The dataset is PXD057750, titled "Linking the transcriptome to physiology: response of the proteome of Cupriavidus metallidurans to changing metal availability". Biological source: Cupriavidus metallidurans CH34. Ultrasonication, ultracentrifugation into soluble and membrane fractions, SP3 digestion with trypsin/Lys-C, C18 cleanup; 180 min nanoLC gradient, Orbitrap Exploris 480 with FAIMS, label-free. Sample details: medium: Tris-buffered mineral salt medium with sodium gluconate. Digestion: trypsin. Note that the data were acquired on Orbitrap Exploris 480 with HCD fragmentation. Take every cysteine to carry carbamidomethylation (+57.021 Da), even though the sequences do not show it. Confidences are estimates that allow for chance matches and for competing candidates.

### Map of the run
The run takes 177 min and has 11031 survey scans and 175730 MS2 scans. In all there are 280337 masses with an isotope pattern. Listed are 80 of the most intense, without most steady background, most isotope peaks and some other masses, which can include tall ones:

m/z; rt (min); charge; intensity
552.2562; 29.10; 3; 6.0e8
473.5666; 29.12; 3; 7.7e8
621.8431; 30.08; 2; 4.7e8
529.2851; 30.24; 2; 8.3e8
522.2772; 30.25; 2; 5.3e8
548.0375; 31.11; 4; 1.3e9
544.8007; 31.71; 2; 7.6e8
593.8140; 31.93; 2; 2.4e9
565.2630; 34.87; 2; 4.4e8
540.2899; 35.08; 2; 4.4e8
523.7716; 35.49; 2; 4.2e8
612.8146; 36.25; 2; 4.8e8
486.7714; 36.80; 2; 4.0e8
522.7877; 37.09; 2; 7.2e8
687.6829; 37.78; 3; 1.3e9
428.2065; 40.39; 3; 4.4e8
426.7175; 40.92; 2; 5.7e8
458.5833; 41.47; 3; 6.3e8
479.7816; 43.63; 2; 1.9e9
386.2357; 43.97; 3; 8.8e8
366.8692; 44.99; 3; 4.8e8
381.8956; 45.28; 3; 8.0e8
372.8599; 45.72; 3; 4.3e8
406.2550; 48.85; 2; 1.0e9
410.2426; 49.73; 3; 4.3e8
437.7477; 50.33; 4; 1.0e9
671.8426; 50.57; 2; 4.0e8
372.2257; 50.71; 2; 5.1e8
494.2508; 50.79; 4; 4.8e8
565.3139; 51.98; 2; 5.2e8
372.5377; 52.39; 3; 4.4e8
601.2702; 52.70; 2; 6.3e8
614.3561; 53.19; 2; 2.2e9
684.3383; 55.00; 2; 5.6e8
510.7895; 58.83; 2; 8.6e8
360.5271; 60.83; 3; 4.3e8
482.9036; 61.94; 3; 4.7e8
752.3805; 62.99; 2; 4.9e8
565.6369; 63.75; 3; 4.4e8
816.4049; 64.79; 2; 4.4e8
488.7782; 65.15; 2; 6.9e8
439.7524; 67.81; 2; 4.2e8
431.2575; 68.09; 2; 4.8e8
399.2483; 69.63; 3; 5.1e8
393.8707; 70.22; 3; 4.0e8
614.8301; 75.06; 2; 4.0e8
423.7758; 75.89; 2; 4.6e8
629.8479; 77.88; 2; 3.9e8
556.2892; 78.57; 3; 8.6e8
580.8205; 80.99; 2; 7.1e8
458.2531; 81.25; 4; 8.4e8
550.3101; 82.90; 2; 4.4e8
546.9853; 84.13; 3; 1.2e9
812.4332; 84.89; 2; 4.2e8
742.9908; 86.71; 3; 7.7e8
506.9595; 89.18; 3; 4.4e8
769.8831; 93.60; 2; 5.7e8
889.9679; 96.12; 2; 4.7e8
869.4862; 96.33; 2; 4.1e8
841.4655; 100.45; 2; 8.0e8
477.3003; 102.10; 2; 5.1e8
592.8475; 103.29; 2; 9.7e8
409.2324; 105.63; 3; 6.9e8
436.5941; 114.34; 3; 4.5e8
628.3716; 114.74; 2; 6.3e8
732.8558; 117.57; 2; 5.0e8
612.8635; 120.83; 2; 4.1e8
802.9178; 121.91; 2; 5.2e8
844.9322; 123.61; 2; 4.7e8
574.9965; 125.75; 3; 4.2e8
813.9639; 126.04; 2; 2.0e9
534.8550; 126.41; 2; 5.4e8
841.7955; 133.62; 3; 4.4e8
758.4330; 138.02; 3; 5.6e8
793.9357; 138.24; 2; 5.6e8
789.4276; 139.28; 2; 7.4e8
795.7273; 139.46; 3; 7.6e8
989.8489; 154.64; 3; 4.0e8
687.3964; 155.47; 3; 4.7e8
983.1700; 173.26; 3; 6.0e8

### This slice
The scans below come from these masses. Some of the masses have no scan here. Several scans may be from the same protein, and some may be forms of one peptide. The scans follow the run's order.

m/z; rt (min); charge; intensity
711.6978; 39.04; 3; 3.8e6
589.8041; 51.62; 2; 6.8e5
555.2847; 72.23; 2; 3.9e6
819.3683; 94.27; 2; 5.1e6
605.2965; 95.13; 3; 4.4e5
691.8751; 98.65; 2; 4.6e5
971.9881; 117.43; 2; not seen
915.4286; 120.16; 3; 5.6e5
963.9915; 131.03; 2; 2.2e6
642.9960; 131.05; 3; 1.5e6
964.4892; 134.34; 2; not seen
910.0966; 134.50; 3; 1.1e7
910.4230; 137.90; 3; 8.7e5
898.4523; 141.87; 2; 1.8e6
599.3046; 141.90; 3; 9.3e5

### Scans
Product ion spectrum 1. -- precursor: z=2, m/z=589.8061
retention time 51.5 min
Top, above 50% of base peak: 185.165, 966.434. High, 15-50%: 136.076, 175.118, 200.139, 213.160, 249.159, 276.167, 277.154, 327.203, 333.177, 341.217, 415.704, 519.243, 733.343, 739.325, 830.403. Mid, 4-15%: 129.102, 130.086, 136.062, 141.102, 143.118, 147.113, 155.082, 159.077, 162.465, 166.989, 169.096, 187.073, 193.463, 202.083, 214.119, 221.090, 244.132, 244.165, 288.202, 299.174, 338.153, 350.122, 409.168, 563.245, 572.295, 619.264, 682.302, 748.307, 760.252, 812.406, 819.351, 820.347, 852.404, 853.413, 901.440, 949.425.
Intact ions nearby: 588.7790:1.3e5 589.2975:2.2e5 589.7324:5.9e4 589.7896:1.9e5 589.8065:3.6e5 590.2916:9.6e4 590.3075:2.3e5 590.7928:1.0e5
Putative IDs: {"LVNLGYGEADK": 0.99}
Interpreted peaks:
mz,ion
129.102,y1-H2O
130.086,y1-NH3
136.076,imm Y
147.113,y1
159.077,internal-GE-CO
185.165,a2
187.073,internal-GE
213.160,b2
214.119,internal-VN
221.090,internal-GY
244.132,y2-H2O
327.203,b3
333.177,y3
519.243,y5
682.302,y6
739.325,y7
852.404,y8
853.413,y8 13C
949.425,y9-NH3

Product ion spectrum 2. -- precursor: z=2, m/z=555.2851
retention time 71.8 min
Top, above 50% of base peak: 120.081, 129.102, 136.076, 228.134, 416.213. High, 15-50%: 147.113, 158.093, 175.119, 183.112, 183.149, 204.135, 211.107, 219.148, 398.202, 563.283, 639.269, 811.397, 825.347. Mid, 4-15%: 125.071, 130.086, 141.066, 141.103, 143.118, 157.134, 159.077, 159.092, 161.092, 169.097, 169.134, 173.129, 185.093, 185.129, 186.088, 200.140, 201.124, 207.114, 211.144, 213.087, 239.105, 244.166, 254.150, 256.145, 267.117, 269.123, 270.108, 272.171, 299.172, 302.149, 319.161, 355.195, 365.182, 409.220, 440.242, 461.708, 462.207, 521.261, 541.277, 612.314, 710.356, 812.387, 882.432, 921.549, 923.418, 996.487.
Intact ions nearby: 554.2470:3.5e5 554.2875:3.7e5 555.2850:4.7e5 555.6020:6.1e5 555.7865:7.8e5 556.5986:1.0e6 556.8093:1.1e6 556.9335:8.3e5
Putative IDs: {"LNATFFPDGK": 0.99}
Interpreted peaks:
mz,ion
120.081,imm F
129.102,y1-H2O
130.086,y1-NH3
147.113,y1
200.140,a2
204.135,y2
211.107,b2-NH3
228.134,b2
270.108,internal-PDG
299.172,b3
319.161,y3
398.202,y4-H2O
416.213,y4
563.283,y5
710.356,y6
811.397,y7
882.432,y8
996.487,y9

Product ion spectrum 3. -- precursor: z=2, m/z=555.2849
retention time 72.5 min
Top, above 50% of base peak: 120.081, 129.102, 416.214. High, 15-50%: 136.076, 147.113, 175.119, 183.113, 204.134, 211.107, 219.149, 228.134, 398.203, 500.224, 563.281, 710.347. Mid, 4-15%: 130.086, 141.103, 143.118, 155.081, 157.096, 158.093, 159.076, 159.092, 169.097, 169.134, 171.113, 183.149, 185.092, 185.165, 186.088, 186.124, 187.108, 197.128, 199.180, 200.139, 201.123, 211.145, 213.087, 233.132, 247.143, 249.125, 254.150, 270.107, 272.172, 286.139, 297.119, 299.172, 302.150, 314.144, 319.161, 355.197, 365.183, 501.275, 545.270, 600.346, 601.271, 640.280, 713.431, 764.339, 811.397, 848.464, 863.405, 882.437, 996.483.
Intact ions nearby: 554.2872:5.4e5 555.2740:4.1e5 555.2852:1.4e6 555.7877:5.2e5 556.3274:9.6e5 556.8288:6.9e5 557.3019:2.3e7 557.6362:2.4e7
Same precursor as scan 2. Recurring here: that scan's y2, y3, y4, y5, y6, y7, y8 and y9.
Putative IDs: {"LNATFFPDGK": 0.99}
Interpreted peaks:
mz,ion
120.081,imm F
129.102,y1-H2O
130.086,y1-NH3
147.113,y1
158.093,internal-NA-CO
185.092,internal-PD-CO
186.088,internal-NA
186.124,y2-H2O
187.108,y2-NH3
200.139,a2
204.134,y2
211.107,b2-NH3
213.087,internal-PD
228.134,b2
249.125,internal-TF
270.107,internal-PDG
299.172,b3
319.161,y3
398.203,y4-H2O
416.214,y4
545.270,y5-H2O
563.281,y5
710.347,y6
811.397,y7
882.437,y8
996.483,y9

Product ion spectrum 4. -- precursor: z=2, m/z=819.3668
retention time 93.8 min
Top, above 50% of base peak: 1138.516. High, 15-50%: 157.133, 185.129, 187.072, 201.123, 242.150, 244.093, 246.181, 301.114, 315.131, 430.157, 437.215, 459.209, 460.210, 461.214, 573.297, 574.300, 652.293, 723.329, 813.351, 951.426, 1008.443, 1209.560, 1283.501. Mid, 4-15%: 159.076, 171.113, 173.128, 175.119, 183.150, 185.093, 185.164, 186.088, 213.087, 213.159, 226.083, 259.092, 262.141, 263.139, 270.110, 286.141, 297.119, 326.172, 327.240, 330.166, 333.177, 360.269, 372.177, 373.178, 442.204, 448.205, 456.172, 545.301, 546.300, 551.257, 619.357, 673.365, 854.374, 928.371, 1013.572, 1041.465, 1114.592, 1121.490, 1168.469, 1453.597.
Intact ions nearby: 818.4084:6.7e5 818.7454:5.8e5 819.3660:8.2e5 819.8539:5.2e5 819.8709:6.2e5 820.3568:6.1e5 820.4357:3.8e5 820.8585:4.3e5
Putative IDs: {"ALGLDCGPMAGFDADK": 0.99}
Interpreted peaks:
mz,ion
157.133,a2
185.129,b2
242.150,b3
262.141,y2
286.141,internal-GLD
333.177,y3
448.205,y4
652.293,y6
723.329,y7
854.374,y8
951.426,y9
1008.443,y10
1168.469,y11
1283.501,y12
1453.597,y14

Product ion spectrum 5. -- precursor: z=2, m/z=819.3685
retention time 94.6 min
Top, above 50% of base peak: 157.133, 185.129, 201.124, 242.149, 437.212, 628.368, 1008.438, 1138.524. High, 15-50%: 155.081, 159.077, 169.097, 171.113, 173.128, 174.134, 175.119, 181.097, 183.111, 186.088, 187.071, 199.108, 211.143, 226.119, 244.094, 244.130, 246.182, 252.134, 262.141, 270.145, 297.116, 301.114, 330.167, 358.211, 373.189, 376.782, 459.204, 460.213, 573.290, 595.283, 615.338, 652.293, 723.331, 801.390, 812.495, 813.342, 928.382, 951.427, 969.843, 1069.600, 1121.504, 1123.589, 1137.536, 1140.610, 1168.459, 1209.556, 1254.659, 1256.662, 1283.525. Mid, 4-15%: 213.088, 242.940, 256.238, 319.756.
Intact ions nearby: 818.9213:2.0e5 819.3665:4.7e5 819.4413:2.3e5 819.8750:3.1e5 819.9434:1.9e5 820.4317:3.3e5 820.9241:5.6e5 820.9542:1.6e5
The same precursor as scan 4. The peaks in common include scan 4's b3, y2, y6, y7, y9, y10, y11 and y12.
Putative IDs: {"ALGLDCGPMAGFDADK": 0.99}
Interpreted peaks:
mz,ion
157.133,a2
185.129,b2
242.149,b3
244.130,y2-H2O
262.141,y2
595.283,y5
652.293,y6
723.331,y7
951.427,y9
1008.438,y10
1168.459,y11
1283.525,y12

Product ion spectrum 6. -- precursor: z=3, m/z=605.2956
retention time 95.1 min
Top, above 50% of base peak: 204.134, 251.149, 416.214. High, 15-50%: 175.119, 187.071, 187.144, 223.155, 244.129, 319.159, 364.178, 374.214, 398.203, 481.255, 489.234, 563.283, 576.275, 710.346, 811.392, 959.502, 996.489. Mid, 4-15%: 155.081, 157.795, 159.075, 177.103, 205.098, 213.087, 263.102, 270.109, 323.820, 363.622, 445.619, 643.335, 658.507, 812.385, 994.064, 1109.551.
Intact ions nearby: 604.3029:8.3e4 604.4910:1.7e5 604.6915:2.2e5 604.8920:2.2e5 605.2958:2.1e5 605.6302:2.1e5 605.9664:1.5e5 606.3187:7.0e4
Relative to scan 2, this peptide measures about 704.31 Da heavier. The peaks in common include that scan's y2, y3, y4, y5, y6, y7 and y9.
Putative IDs: {"AGFDADKLNATFFPDGK": 0.99}
Interpreted peaks:
mz,ion
204.134,y2
270.109,internal-PDG
319.159,y3
398.203,y4-H2O
416.214,y4
563.283,y5
710.346,y6
811.392,y7
996.489,y9
1109.551,y10

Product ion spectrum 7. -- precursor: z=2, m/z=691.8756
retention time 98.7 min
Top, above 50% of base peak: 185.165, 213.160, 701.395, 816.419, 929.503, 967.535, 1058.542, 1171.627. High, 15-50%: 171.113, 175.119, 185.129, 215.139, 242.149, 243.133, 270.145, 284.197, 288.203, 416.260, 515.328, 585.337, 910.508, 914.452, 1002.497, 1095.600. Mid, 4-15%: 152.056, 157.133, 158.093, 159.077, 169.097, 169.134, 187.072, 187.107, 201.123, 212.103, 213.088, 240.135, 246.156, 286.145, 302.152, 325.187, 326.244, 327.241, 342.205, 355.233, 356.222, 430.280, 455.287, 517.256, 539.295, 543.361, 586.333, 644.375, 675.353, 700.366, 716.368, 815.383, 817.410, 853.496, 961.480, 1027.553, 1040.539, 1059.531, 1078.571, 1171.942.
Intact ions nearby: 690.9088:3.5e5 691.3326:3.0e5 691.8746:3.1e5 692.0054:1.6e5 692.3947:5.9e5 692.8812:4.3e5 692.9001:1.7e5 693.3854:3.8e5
Putative IDs: {"SSLQGGYFILAAR": 0.98}
Interpreted peaks:
mz,ion
158.093,y1-NH3
175.119,y1
246.156,y2
270.145,b3-H2O
430.280,y4
543.361,y5
853.496,y7
910.508,y8
967.535,y9
1078.571,y10-NH3
1095.600,y10

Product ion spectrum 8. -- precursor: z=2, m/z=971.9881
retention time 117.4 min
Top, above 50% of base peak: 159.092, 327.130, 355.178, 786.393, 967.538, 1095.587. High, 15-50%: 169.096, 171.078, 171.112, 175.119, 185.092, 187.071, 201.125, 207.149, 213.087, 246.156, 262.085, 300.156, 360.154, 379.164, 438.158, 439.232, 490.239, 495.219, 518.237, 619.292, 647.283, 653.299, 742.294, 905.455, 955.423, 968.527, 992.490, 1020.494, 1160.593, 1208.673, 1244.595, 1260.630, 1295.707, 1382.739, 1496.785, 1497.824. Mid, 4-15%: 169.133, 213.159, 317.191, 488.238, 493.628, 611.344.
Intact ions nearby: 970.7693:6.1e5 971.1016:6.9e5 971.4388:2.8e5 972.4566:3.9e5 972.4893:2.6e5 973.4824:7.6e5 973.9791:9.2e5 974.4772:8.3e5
Relative to scan 7, this peptide measures about 560.23 Da heavier. The peaks in common include scan 7's y1, y2, y9 and y10.
Putative IDs: {"DALM[+15.9949]NSSLQGGYFILAAR": 0.99}
Interpreted peaks:
mz,ion
175.119,y1
187.071,b2
246.156,y2
300.156,b3
317.191,y3
905.455,y17-H2O++
967.538,y9
1095.587,y10
1208.673,y11
1295.707,y12
1382.739,y13
1496.785,y14

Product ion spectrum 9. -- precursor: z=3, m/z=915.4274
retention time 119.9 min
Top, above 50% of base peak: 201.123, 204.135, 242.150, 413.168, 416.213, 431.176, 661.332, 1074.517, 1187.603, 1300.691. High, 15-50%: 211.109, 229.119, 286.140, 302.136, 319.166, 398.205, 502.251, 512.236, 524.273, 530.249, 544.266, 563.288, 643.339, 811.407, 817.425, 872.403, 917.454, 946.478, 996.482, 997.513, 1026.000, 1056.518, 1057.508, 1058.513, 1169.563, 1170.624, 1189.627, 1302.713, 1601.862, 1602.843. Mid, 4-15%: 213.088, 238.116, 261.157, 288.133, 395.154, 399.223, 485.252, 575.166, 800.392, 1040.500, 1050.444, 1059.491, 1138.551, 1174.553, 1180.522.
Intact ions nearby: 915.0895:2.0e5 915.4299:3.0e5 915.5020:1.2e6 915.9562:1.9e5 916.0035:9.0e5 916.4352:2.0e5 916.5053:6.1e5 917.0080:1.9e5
Relative to scan 6, this peptide measures about 930.40 Da heavier. Recurring here: that scan's y2, y3, y4, y5, y7 and y9.
Putative IDs: {"ALGLDCGPM[+15.9949]AGFDADKLNATFFPDGK": 0.90}
Interpreted peaks:
mz,ion
204.135,y2
242.150,b3
286.140,internal-GLD
302.136,y3-NH3
319.166,y3
398.205,y4-H2O
399.223,internal-LGLD
416.213,y4
563.288,y5
811.407,y7
996.482,y9

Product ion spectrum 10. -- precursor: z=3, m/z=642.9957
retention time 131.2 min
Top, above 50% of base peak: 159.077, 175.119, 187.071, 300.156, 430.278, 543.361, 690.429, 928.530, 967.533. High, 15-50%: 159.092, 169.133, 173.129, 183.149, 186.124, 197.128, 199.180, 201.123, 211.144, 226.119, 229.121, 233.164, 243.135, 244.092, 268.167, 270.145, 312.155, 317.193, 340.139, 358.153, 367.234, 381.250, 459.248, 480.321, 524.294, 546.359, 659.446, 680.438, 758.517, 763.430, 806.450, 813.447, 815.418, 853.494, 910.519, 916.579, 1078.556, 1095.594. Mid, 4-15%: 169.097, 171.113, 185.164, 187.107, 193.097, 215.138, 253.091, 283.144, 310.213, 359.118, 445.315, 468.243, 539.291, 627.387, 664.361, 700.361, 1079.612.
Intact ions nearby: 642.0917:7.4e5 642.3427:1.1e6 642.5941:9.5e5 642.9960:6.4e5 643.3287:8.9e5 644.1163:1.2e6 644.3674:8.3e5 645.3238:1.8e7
Against scan 8, this peptide measures about 16.00 Da lighter. Recurring here: scan 8's b2, b3, y1, y3, y9 and y10.
Putative IDs: {"DALMNSSLQGGYFILAAR": 0.99}
Interpreted peaks:
mz,ion
159.077,a2
175.119,y1
187.071,b2
300.156,b3
317.193,y3
430.278,y4
543.361,y5
690.429,y6
853.494,y7
910.519,y8
967.533,y9
1078.556,y10-NH3
1095.594,y10

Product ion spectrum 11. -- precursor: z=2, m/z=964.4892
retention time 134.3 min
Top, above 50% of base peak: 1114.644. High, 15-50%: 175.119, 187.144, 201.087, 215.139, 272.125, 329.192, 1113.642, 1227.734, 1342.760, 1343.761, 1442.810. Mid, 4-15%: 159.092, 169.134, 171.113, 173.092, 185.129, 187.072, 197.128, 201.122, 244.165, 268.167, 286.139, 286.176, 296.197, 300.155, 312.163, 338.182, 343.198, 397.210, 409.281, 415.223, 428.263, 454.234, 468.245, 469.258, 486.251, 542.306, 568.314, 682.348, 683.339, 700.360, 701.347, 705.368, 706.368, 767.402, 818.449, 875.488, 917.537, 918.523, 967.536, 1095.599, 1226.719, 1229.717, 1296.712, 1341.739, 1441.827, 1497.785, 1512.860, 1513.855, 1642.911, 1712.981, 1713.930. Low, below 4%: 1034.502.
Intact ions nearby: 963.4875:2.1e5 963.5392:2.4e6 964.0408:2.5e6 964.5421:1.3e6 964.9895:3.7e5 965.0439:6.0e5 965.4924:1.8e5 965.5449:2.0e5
Putative IDs: {"DALMNSSLQGGYFILAAR picked at isotope +1": 0.30, "DALMN[+0.9840]SSLQGGYFILAAR": 0.20}
Interpreted peaks for the leading candidate:
mz,ion
175.119,y1
187.072,b2
300.155,b3
967.536,y9
1095.599,y10

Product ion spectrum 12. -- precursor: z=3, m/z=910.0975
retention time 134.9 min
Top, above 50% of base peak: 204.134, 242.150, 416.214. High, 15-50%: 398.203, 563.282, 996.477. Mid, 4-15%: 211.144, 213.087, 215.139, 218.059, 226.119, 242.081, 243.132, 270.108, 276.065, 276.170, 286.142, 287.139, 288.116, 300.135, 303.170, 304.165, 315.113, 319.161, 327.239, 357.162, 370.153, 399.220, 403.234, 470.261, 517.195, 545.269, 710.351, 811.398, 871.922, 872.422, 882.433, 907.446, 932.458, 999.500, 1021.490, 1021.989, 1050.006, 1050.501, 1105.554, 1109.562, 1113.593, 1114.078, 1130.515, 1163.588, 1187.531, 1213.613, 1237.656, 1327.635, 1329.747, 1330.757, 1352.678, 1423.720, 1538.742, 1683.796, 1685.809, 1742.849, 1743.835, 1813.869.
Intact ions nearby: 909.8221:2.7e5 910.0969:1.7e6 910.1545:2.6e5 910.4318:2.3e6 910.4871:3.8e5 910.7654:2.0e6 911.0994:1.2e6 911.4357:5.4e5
Compared with scan 9, the neutral mass is about 15.99 Da lighter. Shared peaks include scan 9's b3, y2, y3, y4, y5, y7 and y9.
Putative IDs: {"ALGLDCGPMAGFDADKLNATFFPDGK": 0.99}
Interpreted peaks:
mz,ion
204.134,y2
213.087,internal-PD
218.059,internal-CG
242.150,b3
270.108,internal-PDG
276.065,internal-DC
286.142,internal-GLD
300.135,internal-PMA
315.113,internal-CGP
319.161,y3
398.203,y4-H2O
416.214,y4
470.261,b5
545.269,y5-H2O
563.282,y5
710.351,y6
811.398,y7
871.922,y16++
872.422,y16++ 13C
882.433,y8
907.446,y17++
996.477,y9
1021.490,y19++
1021.989,y19++ 13C
1050.006,y20++
1050.501,y20++ 13C
1109.562,y10
1187.531,y22++
1237.656,y11
1352.678,y12
1423.720,y13
1538.742,y14
1685.809,y15
1742.849,y16
1813.869,y17

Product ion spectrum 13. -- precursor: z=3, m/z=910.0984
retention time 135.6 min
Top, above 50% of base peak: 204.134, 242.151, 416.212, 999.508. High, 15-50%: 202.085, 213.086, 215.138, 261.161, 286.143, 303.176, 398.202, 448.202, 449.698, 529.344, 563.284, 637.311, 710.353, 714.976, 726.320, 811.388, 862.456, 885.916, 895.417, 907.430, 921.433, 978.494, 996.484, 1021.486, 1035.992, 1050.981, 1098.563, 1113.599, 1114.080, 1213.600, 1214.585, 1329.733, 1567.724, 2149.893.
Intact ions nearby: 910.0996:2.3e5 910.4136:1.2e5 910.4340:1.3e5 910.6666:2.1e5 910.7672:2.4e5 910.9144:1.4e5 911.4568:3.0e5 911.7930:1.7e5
Same precursor as scan 12. Recurring here: that scan's y2, y4, y5, y6, y7, y9, y17++ and y19++.
Putative IDs: {"ALGLDCGPMAGFDADKLNATFFPDGK": 0.90}
Interpreted peaks:
mz,ion
204.134,y2
242.151,b3
398.202,y4-H2O
416.212,y4
563.284,y5
710.353,y6
811.388,y7
907.430,y17++
996.484,y9
1021.486,y19++

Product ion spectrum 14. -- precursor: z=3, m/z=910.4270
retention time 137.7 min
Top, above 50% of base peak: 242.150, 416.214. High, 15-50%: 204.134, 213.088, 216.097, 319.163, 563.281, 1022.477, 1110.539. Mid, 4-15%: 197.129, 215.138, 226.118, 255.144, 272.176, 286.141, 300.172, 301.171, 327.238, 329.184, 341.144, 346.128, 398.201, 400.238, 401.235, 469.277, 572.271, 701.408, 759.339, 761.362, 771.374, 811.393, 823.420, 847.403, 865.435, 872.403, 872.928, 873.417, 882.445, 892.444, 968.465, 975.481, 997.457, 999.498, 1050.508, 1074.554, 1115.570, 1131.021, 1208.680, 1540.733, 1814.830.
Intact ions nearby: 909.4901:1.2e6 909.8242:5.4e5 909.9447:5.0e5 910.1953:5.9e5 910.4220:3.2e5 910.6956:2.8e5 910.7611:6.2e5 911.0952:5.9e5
Compared with scan 13, the neutral mass is about 0.99 Da heavier. Shared peaks include scan 13's b3, y2, y4, y5 and y7. Moved by the same mass: scan 13's y9 to 997.457.
Putative IDs: {"ALGLDCGPMAGFDADKLN[+0.9840]ATFFPDGK": 0.90}
Interpreted peaks:
mz,ion
204.134,y2
213.088,internal-PD
242.150,b3
286.141,internal-GLD
319.163,y3
398.201,y4-H2O
416.214,y4
563.281,y5
761.362,y14-H2O++
811.393,y7
872.403,y16++
882.445,y8
997.457,y9
1050.508,y20++
1110.539,y10
1814.830,y17

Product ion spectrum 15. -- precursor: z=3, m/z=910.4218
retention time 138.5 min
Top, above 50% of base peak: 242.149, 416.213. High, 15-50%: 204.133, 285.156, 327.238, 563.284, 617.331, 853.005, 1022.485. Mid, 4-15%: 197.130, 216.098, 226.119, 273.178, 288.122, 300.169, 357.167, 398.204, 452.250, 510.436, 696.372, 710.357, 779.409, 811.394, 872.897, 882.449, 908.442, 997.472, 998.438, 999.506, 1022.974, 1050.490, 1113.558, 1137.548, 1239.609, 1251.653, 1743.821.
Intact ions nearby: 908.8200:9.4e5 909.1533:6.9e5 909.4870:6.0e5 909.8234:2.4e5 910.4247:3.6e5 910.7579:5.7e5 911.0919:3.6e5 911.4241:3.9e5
The same precursor as scan 14. The peaks in common include scan 14's b3, y2, y4, y5, y7, y8, y9 and y20++.
Putative IDs: {"ALGLDCGPMAGFDADKLN[+0.9840]ATFFPDGK": 0.90}
Interpreted peaks:
mz,ion
204.133,y2
242.149,b3
398.204,y4-H2O
416.213,y4
452.250,b5-H2O
563.284,y5
710.357,y6
811.394,y7
882.449,y8
997.472,y9
1050.490,y20++
1743.821,y16

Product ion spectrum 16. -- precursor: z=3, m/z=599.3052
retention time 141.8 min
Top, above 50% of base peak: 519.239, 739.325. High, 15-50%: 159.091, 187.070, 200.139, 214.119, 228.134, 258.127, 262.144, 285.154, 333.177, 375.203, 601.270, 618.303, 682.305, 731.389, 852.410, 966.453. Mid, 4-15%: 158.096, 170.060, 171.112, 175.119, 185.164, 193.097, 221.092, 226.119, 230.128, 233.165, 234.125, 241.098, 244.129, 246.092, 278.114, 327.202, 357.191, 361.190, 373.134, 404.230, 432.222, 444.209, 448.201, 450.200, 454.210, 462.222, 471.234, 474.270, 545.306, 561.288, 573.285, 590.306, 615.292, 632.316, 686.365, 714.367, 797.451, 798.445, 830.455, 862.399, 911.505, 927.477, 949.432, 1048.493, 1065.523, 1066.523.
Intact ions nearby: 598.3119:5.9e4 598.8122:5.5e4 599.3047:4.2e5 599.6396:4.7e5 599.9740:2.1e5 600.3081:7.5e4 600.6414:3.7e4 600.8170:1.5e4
Against scan 1, this peptide measures about 617.30 Da heavier. The peaks in common include scan 1's y3, y5, y6, y7 and y8. Shifted by that mass: scan 1's b2 to 830.455 (b7 here).
Putative IDs: {"WAVNFLVNLGYGEADK": 0.99}
Interpreted peaks:
mz,ion
159.091,imm W
171.112,internal-AV
187.070,internal-GE
193.097,internal-GY-CO
200.139,internal-NL-CO
214.119,internal-VN
221.092,internal-GY
228.134,internal-NL
230.128,a2
244.129,y2-H2O
258.127,b2
262.144,y2
278.114,internal-GYG
285.154,internal-AVN
327.202,internal-LVN
333.177,y3
357.191,b3
373.134,internal-GEAD
375.203,internal-NFL
432.222,internal-AVNF
444.209,y4-H2O
454.210,b4-NH3
462.222,y4
471.234,b4
474.270,internal-VNFL
519.239,y5
590.306,a5
601.270,b5-NH3
618.303,b5
682.305,y6
714.367,b6-NH3
731.389,b6
739.325,y7
830.455,b7
852.410,y8
927.477,b8-NH3
949.432,y9-NH3
966.453,y9
1048.493,y10-NH3
1065.523,y10
1066.523,y10 13C

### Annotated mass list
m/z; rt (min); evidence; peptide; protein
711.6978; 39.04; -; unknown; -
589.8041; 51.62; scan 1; LVNLGYGEADK; rutE
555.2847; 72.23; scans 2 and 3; LNATFFPDGK; rutE
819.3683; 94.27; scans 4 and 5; ALGLDCGPMAGFDADK; rutE
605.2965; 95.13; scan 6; AGFDADKLNATFFPDGK; rutE
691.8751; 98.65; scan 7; SSLQGGYFILAAR; rutE
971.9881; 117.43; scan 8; DALM[+15.9949]NSSLQGGYFILAAR; rutE
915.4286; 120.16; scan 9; ALGLDCGPM[+15.9949]AGFDADKLNATFFPDGK; rutE
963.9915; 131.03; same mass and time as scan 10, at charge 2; DALMNSSLQGGYFILAAR; rutE
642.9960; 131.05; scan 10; DALMNSSLQGGYFILAAR; rutE
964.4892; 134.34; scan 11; DALMNSSLQGGYFILAAR picked at isotope +1 (only a guess); rutE, if the peptide is right
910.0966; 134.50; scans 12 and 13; ALGLDCGPMAGFDADKLNATFFPDGK; rutE
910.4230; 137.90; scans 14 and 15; ALGLDCGPMAGFDADKLN[+0.9840]ATFFPDGK; rutE
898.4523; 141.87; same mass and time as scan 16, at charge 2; WAVNFLVNLGYGEADK; rutE
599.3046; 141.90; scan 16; WAVNFLVNLGYGEADK; rutE

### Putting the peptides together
- Scans 1, 2, 3, 4, 5, 6, 7, 8, 9, 10, 12, 13, 14, 15 and 16: 8 peptides of Putative NADH dehydrogenase/NAD(P)H nitroreductase Rmet_1009 (rutE, Q1LPN1). These scans cover residues 119-178 of its 195 residues. Scan 11 may belong here too.